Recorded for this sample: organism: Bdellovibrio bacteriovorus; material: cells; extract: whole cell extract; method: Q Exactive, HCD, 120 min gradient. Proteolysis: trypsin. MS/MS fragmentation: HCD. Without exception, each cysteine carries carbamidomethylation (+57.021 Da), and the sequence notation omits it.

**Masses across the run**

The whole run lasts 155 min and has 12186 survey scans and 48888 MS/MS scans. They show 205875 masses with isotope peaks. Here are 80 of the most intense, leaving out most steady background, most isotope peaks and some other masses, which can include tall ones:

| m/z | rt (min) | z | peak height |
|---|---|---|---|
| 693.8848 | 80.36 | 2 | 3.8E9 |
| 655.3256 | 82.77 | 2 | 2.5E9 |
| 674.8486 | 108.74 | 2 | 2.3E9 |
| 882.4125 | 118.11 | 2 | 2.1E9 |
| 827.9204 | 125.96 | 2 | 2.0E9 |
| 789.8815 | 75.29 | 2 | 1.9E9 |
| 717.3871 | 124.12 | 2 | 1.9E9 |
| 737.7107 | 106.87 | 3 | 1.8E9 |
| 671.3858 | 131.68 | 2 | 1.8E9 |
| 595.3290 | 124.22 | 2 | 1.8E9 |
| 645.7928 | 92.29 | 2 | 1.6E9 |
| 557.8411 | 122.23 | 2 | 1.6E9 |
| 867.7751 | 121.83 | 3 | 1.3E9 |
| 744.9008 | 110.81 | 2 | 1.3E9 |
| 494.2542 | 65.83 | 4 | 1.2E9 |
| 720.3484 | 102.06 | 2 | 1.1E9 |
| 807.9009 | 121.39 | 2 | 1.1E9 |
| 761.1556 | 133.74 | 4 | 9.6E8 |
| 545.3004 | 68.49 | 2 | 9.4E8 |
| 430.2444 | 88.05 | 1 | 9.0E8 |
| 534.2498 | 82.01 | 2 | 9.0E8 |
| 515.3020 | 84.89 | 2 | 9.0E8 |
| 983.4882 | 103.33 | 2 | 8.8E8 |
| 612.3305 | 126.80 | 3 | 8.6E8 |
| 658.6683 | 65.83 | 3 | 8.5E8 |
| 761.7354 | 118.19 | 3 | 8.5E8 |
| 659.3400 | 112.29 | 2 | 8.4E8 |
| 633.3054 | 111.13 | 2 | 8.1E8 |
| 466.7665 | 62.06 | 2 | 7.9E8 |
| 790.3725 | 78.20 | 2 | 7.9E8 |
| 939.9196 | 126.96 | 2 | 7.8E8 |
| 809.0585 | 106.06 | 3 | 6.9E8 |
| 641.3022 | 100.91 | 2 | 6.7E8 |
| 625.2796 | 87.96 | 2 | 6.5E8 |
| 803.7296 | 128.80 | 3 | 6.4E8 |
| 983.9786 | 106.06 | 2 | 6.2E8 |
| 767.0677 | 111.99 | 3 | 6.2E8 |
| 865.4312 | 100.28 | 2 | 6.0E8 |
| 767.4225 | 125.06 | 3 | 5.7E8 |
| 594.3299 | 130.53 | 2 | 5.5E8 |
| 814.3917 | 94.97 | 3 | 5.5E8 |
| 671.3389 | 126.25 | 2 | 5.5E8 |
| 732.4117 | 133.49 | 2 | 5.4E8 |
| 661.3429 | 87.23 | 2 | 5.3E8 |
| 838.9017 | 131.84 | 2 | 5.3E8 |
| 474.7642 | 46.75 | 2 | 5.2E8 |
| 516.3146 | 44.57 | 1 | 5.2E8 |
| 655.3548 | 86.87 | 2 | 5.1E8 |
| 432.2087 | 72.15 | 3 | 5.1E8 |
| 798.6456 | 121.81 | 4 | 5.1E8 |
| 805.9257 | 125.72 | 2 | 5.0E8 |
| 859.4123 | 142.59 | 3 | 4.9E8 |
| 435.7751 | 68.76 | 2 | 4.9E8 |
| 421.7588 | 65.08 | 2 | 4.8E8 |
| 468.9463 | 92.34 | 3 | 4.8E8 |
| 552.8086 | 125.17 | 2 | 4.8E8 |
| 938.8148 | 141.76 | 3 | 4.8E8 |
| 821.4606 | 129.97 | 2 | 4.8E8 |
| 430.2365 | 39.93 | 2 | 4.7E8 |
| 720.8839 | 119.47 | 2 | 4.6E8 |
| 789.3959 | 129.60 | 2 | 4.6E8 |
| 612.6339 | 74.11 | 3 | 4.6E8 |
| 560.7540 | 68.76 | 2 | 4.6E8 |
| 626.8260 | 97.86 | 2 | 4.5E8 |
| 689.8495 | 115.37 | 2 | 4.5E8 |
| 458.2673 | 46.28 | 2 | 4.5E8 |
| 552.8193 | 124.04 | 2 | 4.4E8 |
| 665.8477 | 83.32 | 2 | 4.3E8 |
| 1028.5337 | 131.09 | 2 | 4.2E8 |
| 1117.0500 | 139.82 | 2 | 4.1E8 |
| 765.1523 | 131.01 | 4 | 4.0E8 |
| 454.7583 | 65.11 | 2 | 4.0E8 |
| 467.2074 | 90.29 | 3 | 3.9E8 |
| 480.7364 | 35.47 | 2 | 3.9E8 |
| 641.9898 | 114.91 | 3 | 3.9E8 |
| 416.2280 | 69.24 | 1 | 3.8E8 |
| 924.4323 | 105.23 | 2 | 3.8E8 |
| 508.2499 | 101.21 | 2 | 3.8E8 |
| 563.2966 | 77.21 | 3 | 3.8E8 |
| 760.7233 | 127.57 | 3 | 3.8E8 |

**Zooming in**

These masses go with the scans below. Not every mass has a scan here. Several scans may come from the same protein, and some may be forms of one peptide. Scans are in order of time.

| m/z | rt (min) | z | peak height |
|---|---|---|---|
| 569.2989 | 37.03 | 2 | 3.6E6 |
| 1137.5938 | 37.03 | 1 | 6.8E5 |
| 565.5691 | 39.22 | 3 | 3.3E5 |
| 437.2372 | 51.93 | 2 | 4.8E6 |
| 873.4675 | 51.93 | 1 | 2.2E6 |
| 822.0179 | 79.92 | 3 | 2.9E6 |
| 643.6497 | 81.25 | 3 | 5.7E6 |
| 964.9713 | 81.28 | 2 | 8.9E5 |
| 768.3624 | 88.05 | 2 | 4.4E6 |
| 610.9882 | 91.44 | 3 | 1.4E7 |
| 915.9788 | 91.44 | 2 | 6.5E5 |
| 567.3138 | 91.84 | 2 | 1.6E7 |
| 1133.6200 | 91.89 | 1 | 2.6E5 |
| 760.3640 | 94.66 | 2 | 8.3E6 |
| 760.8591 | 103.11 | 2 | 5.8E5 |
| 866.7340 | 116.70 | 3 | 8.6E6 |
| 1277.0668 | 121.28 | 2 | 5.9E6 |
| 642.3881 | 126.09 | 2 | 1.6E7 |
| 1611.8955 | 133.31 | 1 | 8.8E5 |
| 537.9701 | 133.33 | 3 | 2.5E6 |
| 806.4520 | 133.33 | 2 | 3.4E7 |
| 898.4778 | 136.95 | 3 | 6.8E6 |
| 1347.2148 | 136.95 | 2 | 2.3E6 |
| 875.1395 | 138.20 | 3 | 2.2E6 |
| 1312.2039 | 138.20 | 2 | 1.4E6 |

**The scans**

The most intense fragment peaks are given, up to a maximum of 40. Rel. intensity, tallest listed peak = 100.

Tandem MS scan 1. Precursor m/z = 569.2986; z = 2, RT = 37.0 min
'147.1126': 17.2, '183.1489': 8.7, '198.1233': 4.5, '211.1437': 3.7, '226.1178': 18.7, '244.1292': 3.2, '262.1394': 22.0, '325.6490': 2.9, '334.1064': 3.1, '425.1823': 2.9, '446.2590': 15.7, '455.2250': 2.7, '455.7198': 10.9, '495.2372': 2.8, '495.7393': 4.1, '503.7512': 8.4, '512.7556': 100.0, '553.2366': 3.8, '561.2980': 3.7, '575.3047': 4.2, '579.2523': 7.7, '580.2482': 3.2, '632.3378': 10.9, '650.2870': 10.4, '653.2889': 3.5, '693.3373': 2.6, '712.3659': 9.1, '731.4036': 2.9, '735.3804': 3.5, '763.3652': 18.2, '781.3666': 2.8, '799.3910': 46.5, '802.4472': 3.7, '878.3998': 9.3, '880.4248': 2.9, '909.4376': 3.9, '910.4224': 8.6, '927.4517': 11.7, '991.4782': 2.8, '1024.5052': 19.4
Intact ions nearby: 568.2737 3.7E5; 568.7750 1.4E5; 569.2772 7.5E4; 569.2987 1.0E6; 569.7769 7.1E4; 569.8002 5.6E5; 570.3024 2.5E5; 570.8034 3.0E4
What each peak is:
| m/z | ion |
|---|---|
| 147.1126 | y1 |
| 262.1394 | y2 |
| 446.2590 | y4 |
| 575.3047 | y5 |
| 712.3659 | y6 |
| 799.3910 | y7 |
| 927.4517 | y8 |
| 1024.5052 | y9 |
| 512.7556 | y9++ |
| 211.1437 | b2 |
| 763.3652 | b7 |
| 991.4782 | b9 |
| 244.1292 | y2-H2O |
| 909.4376 | y8-H2O |
| 910.4224 | y8-NH3 |
| 455.2250 | y8-H2O++ |
| 455.7198 | y8-NH3++ |
| 503.7512 | y9-H2O++ |
| 183.1489 | a2 |
| 735.3804 | a7 |
| 198.1233 | internal PQ-CO |
| 226.1178 | internal PQ |
| 579.2523 | internal PQSHE |
| 650.2870 | internal PQSHEA |
Rank 1: IPQSHEAIDK
Reliability: high, 99%
Source protein: Beta-ketoacyl-[acyl-carrier-protein] synthase III (fabH, Q6MLJ5)
Probable co-eluting peptide: ADM[Oxidation]AVAAAGAGSK (2+), giving b3 334.1064, y7 561.2980, y8 632.3378, y9 731.4036

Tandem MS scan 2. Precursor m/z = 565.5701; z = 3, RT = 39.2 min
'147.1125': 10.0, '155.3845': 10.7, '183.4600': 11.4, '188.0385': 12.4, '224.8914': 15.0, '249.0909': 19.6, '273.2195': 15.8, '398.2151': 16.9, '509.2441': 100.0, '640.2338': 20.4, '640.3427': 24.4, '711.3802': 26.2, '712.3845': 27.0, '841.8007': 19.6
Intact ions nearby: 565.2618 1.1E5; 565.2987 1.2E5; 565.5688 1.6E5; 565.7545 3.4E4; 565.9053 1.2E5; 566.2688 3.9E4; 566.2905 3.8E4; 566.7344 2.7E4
What each peak is:
| m/z | ion |
|---|---|
| 147.1125 | y1 |
| 398.2151 | y3 |
| 640.3427 | y5 |
| 711.3802 | y6 |
| 249.0909 | b2 |
| 509.2441 | y4-H2O |
Rank 1: TM[Oxidation]ASCCQEALEHNK
Reliability: fairly high, 90%
Source protein: Beta-ketoacyl-[acyl-carrier-protein] synthase III (fabH, Q6MLJ5)

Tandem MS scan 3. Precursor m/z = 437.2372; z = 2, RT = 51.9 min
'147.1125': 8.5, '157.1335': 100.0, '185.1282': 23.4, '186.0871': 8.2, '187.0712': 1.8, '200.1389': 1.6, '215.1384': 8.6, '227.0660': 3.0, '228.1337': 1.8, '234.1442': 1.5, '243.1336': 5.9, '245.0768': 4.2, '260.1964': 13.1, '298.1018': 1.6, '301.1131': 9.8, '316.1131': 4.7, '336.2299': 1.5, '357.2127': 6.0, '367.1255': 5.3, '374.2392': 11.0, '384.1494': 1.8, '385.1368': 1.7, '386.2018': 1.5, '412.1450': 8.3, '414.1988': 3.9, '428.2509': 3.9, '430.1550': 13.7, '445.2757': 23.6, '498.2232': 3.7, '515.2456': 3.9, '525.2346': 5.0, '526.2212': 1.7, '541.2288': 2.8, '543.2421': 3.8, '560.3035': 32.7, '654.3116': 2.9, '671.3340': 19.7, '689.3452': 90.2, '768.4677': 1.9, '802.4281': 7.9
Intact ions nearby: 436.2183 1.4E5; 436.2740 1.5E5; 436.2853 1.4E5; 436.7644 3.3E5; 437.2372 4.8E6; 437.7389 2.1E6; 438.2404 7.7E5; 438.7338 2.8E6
What each peak is:
| m/z | ion |
|---|---|
| 147.1125 | y1 |
| 260.1964 | y2 |
| 374.2392 | y3 |
| 445.2757 | y4 |
| 560.3035 | y5 |
| 689.3452 | y6 |
| 802.4281 | y7 |
| 185.1282 | b2 |
| 357.2127 | y3-NH3 |
| 428.2509 | y4-NH3 |
| 671.3340 | y6-H2O |
| 157.1335 | a2 |
| 186.0871 | internal AN |
| 187.0712 | internal DA |
| 200.1389 | internal NL-CO |
| 215.1384 | internal LE-CO |
| 227.0660 | internal ED-H2O |
| 228.1337 | internal NL |
| 243.1336 | internal LE |
| 245.0768 | internal ED |
| 298.1018 | internal EDA-H2O |
| 301.1131 | internal DAN |
| 316.1131 | internal EDA |
| 414.1988 | internal DANL |
| 430.1550 | internal EDAN |
Rank 1: ALEDANLK
Reliability: high, 99%
Source protein: Beta-ketoacyl-[acyl-carrier-protein] synthase III (fabH, Q6MLJ5)

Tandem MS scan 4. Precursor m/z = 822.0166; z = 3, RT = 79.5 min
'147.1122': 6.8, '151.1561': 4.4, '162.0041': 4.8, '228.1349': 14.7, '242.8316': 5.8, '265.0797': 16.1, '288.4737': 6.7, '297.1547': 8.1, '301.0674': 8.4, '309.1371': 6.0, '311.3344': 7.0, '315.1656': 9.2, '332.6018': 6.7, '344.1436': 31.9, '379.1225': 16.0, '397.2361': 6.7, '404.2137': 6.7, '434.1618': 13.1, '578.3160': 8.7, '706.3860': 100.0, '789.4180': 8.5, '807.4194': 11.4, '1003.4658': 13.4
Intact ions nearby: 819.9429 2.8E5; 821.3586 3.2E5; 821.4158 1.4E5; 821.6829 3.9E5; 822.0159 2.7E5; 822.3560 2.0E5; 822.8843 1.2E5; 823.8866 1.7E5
What each peak is: none
Rank 1: no peptide assigned

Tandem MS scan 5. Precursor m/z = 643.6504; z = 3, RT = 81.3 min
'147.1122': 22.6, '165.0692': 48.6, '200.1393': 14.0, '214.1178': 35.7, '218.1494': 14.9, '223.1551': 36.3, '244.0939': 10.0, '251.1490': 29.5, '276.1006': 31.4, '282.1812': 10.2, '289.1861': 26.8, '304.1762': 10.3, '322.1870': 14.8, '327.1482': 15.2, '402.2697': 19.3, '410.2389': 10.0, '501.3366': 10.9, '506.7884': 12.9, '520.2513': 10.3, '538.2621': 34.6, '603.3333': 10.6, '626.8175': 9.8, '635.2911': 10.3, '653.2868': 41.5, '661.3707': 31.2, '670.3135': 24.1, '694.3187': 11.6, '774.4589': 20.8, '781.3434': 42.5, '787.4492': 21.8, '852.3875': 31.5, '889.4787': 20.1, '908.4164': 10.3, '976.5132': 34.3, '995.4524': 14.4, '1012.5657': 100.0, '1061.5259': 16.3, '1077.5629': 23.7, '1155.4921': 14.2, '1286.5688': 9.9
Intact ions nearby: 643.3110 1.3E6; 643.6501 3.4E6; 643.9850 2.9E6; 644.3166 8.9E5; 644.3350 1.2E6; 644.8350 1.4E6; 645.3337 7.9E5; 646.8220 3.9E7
What each peak is:
| m/z | ion |
|---|---|
| 147.1122 | y1 |
| 218.1494 | y2 |
| 289.1861 | y3 |
| 402.2697 | y4 |
| 501.3366 | y5 |
| 661.3707 | y6 |
| 774.4589 | y7 |
| 889.4787 | y8 |
| 976.5132 | y9 |
| 1077.5629 | y10 |
| 251.1490 | b2 |
| 322.1870 | b3 |
| 538.2621 | b5 |
| 653.2868 | b6 |
| 327.1482 | b6++ |
| 781.3434 | b7 |
| 852.3875 | b8 |
| 1155.4921 | b11 |
| 200.1393 | y2-H2O |
| 304.1762 | b3-H2O |
| 520.2513 | b5-H2O |
| 223.1551 | a2 |
| 244.0939 | internal DQ |
Rank 1: HIASEDQATSDLCVIAAK
Reliability: high, 99%
Source protein: Beta-ketoacyl-[acyl-carrier-protein] synthase III (fabH, Q6MLJ5)

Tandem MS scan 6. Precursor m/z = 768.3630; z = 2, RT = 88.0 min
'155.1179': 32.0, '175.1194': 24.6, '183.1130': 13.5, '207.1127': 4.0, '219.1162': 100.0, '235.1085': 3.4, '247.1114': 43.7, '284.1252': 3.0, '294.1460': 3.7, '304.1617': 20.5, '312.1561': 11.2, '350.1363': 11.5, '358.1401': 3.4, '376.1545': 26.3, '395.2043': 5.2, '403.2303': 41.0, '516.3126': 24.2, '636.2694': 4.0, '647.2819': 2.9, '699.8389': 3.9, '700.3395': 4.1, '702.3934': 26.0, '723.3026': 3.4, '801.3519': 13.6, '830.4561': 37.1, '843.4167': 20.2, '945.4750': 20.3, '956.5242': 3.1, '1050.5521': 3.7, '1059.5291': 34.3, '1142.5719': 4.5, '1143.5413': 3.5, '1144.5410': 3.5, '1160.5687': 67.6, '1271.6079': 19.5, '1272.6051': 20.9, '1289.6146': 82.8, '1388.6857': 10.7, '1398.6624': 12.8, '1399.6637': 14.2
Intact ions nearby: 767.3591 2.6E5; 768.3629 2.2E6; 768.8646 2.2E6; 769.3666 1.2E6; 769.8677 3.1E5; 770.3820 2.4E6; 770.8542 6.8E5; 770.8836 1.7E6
What each peak is:
| m/z | ion |
|---|---|
| 175.1194 | y1 |
| 304.1617 | y2 |
| 403.2303 | y3 |
| 516.3126 | y4 |
| 702.3934 | y5 |
| 830.4561 | y6 |
| 945.4750 | y7 |
| 1059.5291 | y8 |
| 1160.5687 | y9 |
| 1289.6146 | y10 |
| 1388.6857 | y11 |
| 247.1114 | b2 |
| 376.1545 | b3 |
| 1143.5413 | y9-NH3 |
| 1271.6079 | y10-H2O |
| 183.1130 | b2-CH4SO |
| 312.1561 | b3-CH4SO |
| 358.1401 | b3-H2O |
| 219.1162 | a2 |
| 1144.5410 | y9-NH3 13C |
| 1272.6051 | y10-H2O 13C |
Rank 1: M[Oxidation]VETNDQWIVER
Reliability: high, 99%
Source protein: Beta-ketoacyl-[acyl-carrier-protein] synthase III (fabH, Q6MLJ5)

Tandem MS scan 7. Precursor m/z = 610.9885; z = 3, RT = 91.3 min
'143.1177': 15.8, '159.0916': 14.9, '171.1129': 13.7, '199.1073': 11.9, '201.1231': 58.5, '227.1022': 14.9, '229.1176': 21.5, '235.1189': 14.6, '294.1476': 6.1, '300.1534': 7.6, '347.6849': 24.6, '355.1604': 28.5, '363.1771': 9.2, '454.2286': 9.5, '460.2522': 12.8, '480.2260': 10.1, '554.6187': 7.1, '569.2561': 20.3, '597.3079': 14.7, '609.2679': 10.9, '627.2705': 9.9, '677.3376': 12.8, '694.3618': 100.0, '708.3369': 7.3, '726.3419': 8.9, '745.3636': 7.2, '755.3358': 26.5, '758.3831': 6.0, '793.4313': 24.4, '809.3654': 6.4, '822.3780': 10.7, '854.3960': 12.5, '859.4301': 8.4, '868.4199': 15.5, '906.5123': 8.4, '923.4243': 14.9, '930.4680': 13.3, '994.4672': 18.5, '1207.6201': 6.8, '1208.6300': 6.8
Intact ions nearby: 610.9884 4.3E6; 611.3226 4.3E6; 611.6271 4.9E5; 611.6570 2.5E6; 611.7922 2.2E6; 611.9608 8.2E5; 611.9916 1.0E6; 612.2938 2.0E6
What each peak is:
| m/z | ion |
|---|---|
| 460.2522 | y4 |
| 597.3079 | y5 |
| 694.3618 | y6 |
| 347.6849 | y6++ |
| 793.4313 | y7 |
| 906.5123 | y8 |
| 1207.6201 | y10 |
| 171.1129 | b2 |
| 677.3376 | y6-NH3 |
| 143.1177 | a2 |
| 355.1604 | internal PEQ |
| 363.1771 | internal PHQ |
| 454.2286 | internal PEQV |
| 569.2561 | internal PEQVD |
| 755.3358 | internal PEQVDW |
| 159.0916 | Imm-W |
| 1208.6300 | y10 13C |
Rank 1: VAPEQVDWIVPHQANK
Reliability: fairly high, 90%
Source protein: Beta-ketoacyl-[acyl-carrier-protein] synthase III (fabH, Q6MLJ5)

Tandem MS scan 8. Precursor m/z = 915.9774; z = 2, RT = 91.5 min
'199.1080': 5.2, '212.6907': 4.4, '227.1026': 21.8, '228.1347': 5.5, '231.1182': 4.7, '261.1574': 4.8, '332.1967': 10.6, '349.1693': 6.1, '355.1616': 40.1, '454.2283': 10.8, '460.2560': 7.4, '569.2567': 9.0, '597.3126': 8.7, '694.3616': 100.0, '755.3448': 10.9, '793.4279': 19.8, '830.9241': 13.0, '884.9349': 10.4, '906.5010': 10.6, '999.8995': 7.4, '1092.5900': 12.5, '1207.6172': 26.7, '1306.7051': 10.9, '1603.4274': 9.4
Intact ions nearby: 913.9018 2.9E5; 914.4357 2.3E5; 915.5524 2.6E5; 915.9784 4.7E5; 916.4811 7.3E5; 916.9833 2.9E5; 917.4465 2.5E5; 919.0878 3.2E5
The same neutral mass as scan 7, at another charge and at about the same time. Recurring here: that scan's y4, y5, y6, y7, y8 and y10.
What each peak is:
| m/z | ion |
|---|---|
| 261.1574 | y2 |
| 332.1967 | y3 |
| 460.2560 | y4 |
| 597.3126 | y5 |
| 694.3616 | y6 |
| 793.4279 | y7 |
| 906.5010 | y8 |
| 1092.5900 | y9 |
| 1207.6172 | y10 |
| 1306.7051 | y11 |
| 830.9241 | y14++ |
| 199.1080 | internal PE-CO |
| 227.1026 | internal PE |
| 228.1347 | internal QV |
| 355.1616 | internal PEQ |
| 454.2283 | internal PEQV |
| 569.2567 | internal PEQVD |
Rank 1: VAPEQVDWIVPHQANK
Reliability: high, 99%
Source protein: Beta-ketoacyl-[acyl-carrier-protein] synthase III (fabH, Q6MLJ5)

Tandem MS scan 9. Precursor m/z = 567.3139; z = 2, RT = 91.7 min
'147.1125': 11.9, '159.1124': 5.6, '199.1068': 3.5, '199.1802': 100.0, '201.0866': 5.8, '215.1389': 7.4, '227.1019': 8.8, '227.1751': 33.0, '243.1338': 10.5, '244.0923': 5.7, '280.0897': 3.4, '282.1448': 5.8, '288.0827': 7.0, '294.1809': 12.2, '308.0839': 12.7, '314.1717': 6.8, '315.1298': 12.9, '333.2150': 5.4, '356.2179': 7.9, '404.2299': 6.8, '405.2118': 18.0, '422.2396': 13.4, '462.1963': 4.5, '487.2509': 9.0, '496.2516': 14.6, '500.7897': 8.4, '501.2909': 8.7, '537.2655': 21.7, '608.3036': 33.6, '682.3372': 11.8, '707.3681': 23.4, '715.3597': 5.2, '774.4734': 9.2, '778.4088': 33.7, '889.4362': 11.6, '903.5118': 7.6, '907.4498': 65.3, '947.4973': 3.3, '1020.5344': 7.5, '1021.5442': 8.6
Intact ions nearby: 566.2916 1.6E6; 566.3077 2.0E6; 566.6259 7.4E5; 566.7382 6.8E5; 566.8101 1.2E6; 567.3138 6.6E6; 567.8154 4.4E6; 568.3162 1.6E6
What each peak is:
| m/z | ion |
|---|---|
| 147.1125 | y1 |
| 294.1809 | y2 |
| 422.2396 | y3 |
| 537.2655 | y4 |
| 608.3036 | y5 |
| 707.3681 | y6 |
| 778.4088 | y7 |
| 907.4498 | y8 |
| 1020.5344 | y9 |
| 227.1751 | b2 |
| 356.2179 | b3 |
| 404.2299 | y3-H2O |
| 405.2118 | y3-NH3 |
| 889.4362 | y8-H2O |
| 199.1802 | a2 |
| 201.0866 | internal EA |
| 215.1389 | internal IE-CO |
| 243.1338 | internal IE |
| 244.0923 | internal DQ |
| 314.1717 | internal IEA |
| 315.1298 | internal ADQ |
| 462.1963 | internal ADQF |
| 1021.5442 | y9 13C |
Rank 1: IIEAVADQFK
Reliability: high, 99%
Source protein: Beta-ketoacyl-[acyl-carrier-protein] synthase III (fabH, Q6MLJ5)

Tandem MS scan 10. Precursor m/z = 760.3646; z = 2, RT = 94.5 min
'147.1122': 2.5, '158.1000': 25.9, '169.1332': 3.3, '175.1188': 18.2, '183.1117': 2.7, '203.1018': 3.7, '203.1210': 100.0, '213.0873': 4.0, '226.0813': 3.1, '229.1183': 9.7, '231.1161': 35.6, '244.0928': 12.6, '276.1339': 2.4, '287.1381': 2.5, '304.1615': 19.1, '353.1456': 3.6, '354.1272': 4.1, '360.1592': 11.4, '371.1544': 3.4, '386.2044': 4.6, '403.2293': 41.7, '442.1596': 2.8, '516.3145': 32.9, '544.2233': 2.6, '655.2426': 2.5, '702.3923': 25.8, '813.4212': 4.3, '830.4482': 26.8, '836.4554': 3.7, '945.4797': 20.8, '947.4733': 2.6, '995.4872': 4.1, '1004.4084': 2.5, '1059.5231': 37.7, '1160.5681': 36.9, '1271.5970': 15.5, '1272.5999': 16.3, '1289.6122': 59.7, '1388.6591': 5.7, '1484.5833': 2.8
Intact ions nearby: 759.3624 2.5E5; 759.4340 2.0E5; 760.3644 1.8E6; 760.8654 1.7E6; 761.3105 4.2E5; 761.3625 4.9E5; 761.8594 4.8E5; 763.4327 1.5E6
Against scan 6, the neutral mass is about 16.00 Da lighter. Recurring here: that scan's y3, y4, y5, y6, y7, y8, y9 and y10. Shifted by that mass: scan 6's b2 to 231.1161, b3 to 360.1592.
What each peak is:
| m/z | ion |
|---|---|
| 175.1188 | y1 |
| 304.1615 | y2 |
| 403.2293 | y3 |
| 516.3145 | y4 |
| 702.3923 | y5 |
| 830.4482 | y6 |
| 945.4797 | y7 |
| 1059.5231 | y8 |
| 1160.5681 | y9 |
| 1289.6122 | y10 |
| 231.1161 | b2 |
| 360.1592 | b3 |
| 1004.4084 | b8 |
| 287.1381 | y2-NH3 |
| 386.2044 | y3-NH3 |
| 813.4212 | y6-NH3 |
| 1271.5970 | y10-H2O |
| 203.1210 | a2 |
| 229.1183 | internal VE |
| 244.0928 | internal DQ |
| 1272.5999 | y10-H2O 13C |
Rank 1: MVETNDQWIVER
Reliability: high, 99%
Source protein: Beta-ketoacyl-[acyl-carrier-protein] synthase III (fabH, Q6MLJ5)

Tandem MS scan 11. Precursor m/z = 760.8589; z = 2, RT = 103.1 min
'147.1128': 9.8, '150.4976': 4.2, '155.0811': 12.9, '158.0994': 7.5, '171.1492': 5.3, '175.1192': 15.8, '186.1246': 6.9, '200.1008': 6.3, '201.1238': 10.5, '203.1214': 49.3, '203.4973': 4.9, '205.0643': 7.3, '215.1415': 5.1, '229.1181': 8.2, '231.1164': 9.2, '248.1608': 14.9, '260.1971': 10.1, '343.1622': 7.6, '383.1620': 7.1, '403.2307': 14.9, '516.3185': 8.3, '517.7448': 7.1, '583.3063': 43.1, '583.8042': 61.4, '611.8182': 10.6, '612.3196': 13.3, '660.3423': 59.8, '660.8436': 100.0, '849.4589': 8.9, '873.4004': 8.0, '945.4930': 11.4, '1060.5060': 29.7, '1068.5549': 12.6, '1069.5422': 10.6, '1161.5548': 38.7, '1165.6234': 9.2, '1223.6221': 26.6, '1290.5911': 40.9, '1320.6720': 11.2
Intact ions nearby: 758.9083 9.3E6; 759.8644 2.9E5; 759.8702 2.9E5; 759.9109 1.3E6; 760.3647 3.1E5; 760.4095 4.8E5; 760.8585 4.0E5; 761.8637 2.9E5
Relative to scan 10, the neutral mass is about 0.99 Da heavier. The peaks in common include scan 10's b2, y1, y3 and y4. Shifted by that mass: that scan's y8 to 1060.5060, y9 to 1161.5548, y10 to 1290.5911.
What each peak is:
| m/z | ion |
|---|---|
| 175.1192 | y1 |
| 403.2307 | y3 |
| 516.3185 | y4 |
| 1060.5060 | y8 |
| 1161.5548 | y9 |
| 1290.5911 | y10 |
| 231.1164 | b2 |
| 203.1214 | a2 |
Rank 1: MVETN[Deamidated]DQWIVER
Reliability: fairly high, 95%
Source protein: Beta-ketoacyl-[acyl-carrier-protein] synthase III (fabH, Q6MLJ5)

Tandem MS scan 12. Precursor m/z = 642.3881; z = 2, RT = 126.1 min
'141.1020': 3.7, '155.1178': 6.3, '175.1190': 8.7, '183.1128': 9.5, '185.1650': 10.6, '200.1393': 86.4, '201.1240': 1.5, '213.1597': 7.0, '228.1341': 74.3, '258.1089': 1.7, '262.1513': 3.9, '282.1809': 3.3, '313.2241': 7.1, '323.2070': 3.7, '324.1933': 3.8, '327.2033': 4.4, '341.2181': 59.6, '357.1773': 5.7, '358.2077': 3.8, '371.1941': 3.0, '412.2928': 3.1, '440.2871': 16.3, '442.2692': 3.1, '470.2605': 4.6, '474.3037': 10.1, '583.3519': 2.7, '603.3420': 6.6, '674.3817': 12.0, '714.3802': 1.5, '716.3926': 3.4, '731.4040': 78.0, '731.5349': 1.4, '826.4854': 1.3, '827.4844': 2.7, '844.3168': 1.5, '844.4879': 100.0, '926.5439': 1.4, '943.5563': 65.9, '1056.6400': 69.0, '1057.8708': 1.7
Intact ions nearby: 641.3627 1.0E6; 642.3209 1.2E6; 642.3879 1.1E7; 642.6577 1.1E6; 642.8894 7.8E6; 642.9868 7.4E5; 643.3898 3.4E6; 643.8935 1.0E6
What each peak is:
| m/z | ion |
|---|---|
| 175.1190 | y1 |
| 262.1513 | y2 |
| 474.3037 | y4 |
| 603.3420 | y5 |
| 674.3817 | y6 |
| 731.4040 | y7 |
| 844.4879 | y8 |
| 943.5563 | y9 |
| 1056.6400 | y10 |
| 228.1341 | b2 |
| 341.2181 | b3 |
| 440.2871 | b4 |
| 358.2077 | y3-NH3 |
| 714.3802 | y7-NH3 |
| 826.4854 | y8-H2O |
| 323.2070 | b3-H2O |
| 324.1933 | b3-NH3 |
| 200.1393 | a2 |
| 313.2241 | a3 |
| 412.2928 | a4 |
| 183.1128 | internal LS-H2O |
| 185.1650 | internal LV-CO |
| 201.1240 | internal LS |
| 213.1597 | internal LV |
| 258.1089 | internal GAE |
| 357.1773 | internal GAEV |
| 371.1941 | internal IGAE |
Rank 1: NILVIGAEVLSR
Reliability: high, 99%
Source protein: Beta-ketoacyl-[acyl-carrier-protein] synthase III (fabH, Q6MLJ5)

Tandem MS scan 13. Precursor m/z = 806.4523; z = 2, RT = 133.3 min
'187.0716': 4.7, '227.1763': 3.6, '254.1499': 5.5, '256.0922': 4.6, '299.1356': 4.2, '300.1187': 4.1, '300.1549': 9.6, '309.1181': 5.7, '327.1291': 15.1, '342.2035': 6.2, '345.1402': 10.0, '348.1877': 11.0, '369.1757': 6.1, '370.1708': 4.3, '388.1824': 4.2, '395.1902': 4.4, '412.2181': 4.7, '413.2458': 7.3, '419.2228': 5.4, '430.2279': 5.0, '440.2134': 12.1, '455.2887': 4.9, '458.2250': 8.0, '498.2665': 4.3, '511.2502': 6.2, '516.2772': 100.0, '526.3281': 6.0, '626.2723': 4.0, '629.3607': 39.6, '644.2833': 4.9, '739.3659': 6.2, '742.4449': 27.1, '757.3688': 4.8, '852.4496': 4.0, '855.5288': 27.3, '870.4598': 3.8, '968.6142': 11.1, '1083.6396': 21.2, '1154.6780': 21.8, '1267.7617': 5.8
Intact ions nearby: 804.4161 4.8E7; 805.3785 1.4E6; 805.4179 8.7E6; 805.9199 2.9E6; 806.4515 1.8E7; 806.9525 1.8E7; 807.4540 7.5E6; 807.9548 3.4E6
What each peak is:
| m/z | ion |
|---|---|
| 348.1877 | y4 |
| 419.2228 | y5 |
| 516.2772 | y6 |
| 629.3607 | y7 |
| 742.4449 | y8 |
| 855.5288 | y9 |
| 968.6142 | y10 |
| 1083.6396 | y11 |
| 1154.6780 | y12 |
| 1267.7617 | y13 |
| 187.0716 | b2 |
| 345.1402 | b4 |
| 458.2250 | b5 |
| 644.2833 | b7 |
| 757.3688 | b8 |
| 870.4598 | b9 |
| 498.2665 | y6-H2O |
| 327.1291 | b4-H2O |
| 440.2134 | b5-H2O |
| 511.2502 | b6-H2O |
| 626.2723 | b7-H2O |
| 739.3659 | b8-H2O |
| 852.4496 | b9-H2O |
| 430.2279 | a5 |
| 227.1763 | internal LL |
| 300.1549 | internal LAD |
| 342.2035 | internal DLL |
| 370.1708 | internal PAGGS |
| 455.2887 | internal DLLI |
Rank 1: ADGTLADLLILPAGGSK
Reliability: high, 99%
Source protein: Beta-ketoacyl-[acyl-carrier-protein] synthase III (fabH, Q6MLJ5)

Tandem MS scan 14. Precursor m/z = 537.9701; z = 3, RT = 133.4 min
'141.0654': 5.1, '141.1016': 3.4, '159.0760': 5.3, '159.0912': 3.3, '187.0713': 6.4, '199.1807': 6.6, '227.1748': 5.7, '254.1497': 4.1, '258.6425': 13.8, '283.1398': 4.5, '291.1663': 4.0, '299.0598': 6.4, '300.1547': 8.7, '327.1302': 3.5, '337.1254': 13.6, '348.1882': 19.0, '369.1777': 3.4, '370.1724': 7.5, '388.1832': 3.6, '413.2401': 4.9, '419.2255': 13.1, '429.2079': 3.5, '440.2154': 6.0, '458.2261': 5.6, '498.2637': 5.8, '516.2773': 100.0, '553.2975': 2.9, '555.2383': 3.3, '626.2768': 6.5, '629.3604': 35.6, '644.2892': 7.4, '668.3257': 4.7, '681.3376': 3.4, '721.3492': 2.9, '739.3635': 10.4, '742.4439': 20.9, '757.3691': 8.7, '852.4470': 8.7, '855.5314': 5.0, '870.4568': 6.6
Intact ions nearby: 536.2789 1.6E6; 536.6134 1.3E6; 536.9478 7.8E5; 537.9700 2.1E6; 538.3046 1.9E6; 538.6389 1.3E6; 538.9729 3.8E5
Same neutral mass as scan 13, in a different charge state and at about the same time. Recurring here: scan 13's b8, b9, y4, y5, y6, y7, y8 and y9.
What each peak is:
| m/z | ion |
|---|---|
| 291.1663 | y3 |
| 348.1882 | y4 |
| 419.2255 | y5 |
| 516.2773 | y6 |
| 258.6425 | y6++ |
| 629.3604 | y7 |
| 742.4439 | y8 |
| 855.5314 | y9 |
| 187.0713 | b2 |
| 458.2261 | b5 |
| 644.2892 | b7 |
| 757.3691 | b8 |
| 870.4568 | b9 |
| 498.2637 | y6-H2O |
| 327.1302 | b4-H2O |
| 440.2154 | b5-H2O |
| 626.2768 | b7-H2O |
| 739.3635 | b8-H2O |
| 852.4470 | b9-H2O |
| 159.0760 | a2 |
| 199.1807 | internal LL-CO |
| 227.1748 | internal LL |
| 283.1398 | internal PAGG |
| 300.1547 | internal LAD |
| 370.1724 | internal PAGGS |
| 413.2401 | internal LADL |
Rank 1: ADGTLADLLILPAGGSK
Reliability: high, 99%
Source protein: Beta-ketoacyl-[acyl-carrier-protein] synthase III (fabH, Q6MLJ5)

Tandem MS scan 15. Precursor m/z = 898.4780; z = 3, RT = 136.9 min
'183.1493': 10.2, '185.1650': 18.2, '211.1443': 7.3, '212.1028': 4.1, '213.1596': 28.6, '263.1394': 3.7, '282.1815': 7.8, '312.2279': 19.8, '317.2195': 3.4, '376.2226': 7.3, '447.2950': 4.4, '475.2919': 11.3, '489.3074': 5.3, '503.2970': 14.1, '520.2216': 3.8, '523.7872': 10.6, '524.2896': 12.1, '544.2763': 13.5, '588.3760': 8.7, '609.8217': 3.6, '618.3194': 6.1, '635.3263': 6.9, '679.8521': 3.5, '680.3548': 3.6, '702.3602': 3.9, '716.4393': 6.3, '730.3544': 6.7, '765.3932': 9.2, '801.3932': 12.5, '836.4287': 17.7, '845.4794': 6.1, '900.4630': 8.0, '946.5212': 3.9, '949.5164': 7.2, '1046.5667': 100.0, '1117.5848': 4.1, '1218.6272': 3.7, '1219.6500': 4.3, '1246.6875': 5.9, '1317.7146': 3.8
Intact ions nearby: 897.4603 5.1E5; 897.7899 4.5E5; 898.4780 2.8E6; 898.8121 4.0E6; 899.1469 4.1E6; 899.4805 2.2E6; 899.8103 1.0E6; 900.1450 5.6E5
What each peak is:
| m/z | ion |
|---|---|
| 317.2195 | y3 |
| 503.2970 | y4 |
| 618.3194 | y5 |
| 765.3932 | y6 |
| 836.4287 | y7 |
| 949.5164 | y8 |
| 1046.5667 | y9 |
| 523.7872 | y9++ |
| 1246.6875 | y11 |
| 1317.7146 | y12 |
| 213.1596 | b2 |
| 312.2279 | b3 |
| 475.2919 | b4 |
| 588.3760 | b5 |
| 716.4393 | b6 |
| 845.4794 | b7 |
| 946.5212 | b8 |
| 1117.5848 | b10 |
| 1218.6272 | b11 |
| 185.1650 | a2 |
| 447.2950 | a4 |
| 183.1493 | internal IP-CO |
| 211.1443 | internal IP |
| 263.1394 | internal VY |
| 282.1815 | internal PLA |
| 376.2226 | internal IVY |
| 489.3074 | internal IVYL |
| 520.2216 | internal AFDW |
| 544.2763 | internal PLAFD |
| 730.3544 | internal PLAFDW |
| 524.2896 | y9++ 13C |
Rank 1: VIVYLQETGNTSAASIPLAFDWAVK
Reliability: high, 99%
Source protein: Beta-ketoacyl-[acyl-carrier-protein] synthase III (fabH, Q6MLJ5)

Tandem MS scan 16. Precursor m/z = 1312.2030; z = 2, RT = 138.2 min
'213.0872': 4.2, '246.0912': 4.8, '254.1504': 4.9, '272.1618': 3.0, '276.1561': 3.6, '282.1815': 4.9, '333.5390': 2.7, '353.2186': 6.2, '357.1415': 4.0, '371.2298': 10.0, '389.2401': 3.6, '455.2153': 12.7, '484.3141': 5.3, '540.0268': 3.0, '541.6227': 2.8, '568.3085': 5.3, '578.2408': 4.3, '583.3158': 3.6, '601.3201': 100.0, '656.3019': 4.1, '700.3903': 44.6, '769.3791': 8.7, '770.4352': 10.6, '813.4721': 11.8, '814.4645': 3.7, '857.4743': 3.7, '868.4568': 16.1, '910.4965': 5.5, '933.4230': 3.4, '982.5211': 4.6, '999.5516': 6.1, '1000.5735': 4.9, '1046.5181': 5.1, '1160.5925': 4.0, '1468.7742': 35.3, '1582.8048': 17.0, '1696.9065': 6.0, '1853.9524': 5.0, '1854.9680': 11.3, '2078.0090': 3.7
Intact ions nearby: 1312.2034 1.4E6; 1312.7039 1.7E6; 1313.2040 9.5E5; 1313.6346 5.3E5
What each peak is:
| m/z | ion |
|---|---|
| 276.1561 | y2 |
| 389.2401 | y3 |
| 601.3201 | y5 |
| 700.3903 | y6 |
| 813.4721 | y7 |
| 999.5516 | y8 |
| 1468.7742 | y13 |
| 1582.8048 | y14 |
| 1853.9524 | y17 |
| 272.1618 | b3 |
| 371.2298 | b4 |
| 484.3141 | b5 |
| 770.4352 | b8 |
| 857.4743 | b9 |
| 982.5211 | y8-NH3 |
| 254.1504 | b3-H2O |
| 353.2186 | b4-H2O |
| 910.4965 | b10-H2O |
| 213.0872 | internal PD |
| 357.1415 | internal PGSD |
| 455.2153 | internal PDLE |
| 656.3019 | internal PGSDLW |
Rank 1: ALSVLSQASALNPGSDLWIVPDLEK
Reliability: high, 99%
Source protein: Uncharacterized protein (Bd1096, Q6MNY0)

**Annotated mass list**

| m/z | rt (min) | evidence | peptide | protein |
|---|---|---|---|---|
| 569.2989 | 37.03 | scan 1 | IPQSHEAIDK | fabH |
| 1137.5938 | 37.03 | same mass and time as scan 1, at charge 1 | IPQSHEAIDK | fabH |
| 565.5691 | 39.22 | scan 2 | TM[Oxidation]ASCCQEALEHNK | fabH |
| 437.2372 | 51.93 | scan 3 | ALEDANLK | fabH |
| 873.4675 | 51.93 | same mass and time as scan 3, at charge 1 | ALEDANLK | fabH |
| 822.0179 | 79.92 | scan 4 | not assigned | - |
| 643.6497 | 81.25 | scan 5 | HIASEDQATSDLCVIAAK | fabH |
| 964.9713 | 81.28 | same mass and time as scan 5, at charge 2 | HIASEDQATSDLCVIAAK | fabH |
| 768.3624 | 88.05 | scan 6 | M[Oxidation]VETNDQWIVER | fabH |
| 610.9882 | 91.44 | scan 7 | VAPEQVDWIVPHQANK | fabH |
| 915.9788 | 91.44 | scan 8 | VAPEQVDWIVPHQANK | fabH |
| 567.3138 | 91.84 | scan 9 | IIEAVADQFK | fabH |
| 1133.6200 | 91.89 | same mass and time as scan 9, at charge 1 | IIEAVADQFK | fabH |
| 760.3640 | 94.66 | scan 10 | MVETNDQWIVER | fabH |
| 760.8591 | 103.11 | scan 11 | MVETN[Deamidated]DQWIVER | fabH |
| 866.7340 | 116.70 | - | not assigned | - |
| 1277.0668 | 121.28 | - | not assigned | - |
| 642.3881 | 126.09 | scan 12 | NILVIGAEVLSR | fabH |
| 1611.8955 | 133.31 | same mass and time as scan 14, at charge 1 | ADGTLADLLILPAGGSK | fabH |
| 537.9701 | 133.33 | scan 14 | ADGTLADLLILPAGGSK | fabH |
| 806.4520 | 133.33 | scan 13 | ADGTLADLLILPAGGSK | fabH |
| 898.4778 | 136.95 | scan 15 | VIVYLQETGNTSAASIPLAFDWAVK | fabH |
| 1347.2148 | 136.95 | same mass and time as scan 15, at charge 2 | VIVYLQETGNTSAASIPLAFDWAVK | fabH |
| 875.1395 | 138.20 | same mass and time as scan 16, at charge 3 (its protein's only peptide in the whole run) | ALSVLSQASALNPGSDLWIVPDLEK | Uncharacterized protein (Q6MNY0) (rests on one peptide) |
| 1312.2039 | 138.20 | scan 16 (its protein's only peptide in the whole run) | ALSVLSQASALNPGSDLWIVPDLEK | Uncharacterized protein (Q6MNY0) (rests on one peptide) |

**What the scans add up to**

- Scans 1, 2, 3, 5, 6, 7, 8, 9, 10, 11, 12, 13, 14 and 15: 10 peptides of Beta-ketoacyl-[acyl-carrier-protein] synthase III (fabH, Q6MLJ5). These scans cover residues 29-40, 47-64, 66-73, 137-148, 188-214, 233-262, 264-273 and 279-303 of its 331 residues.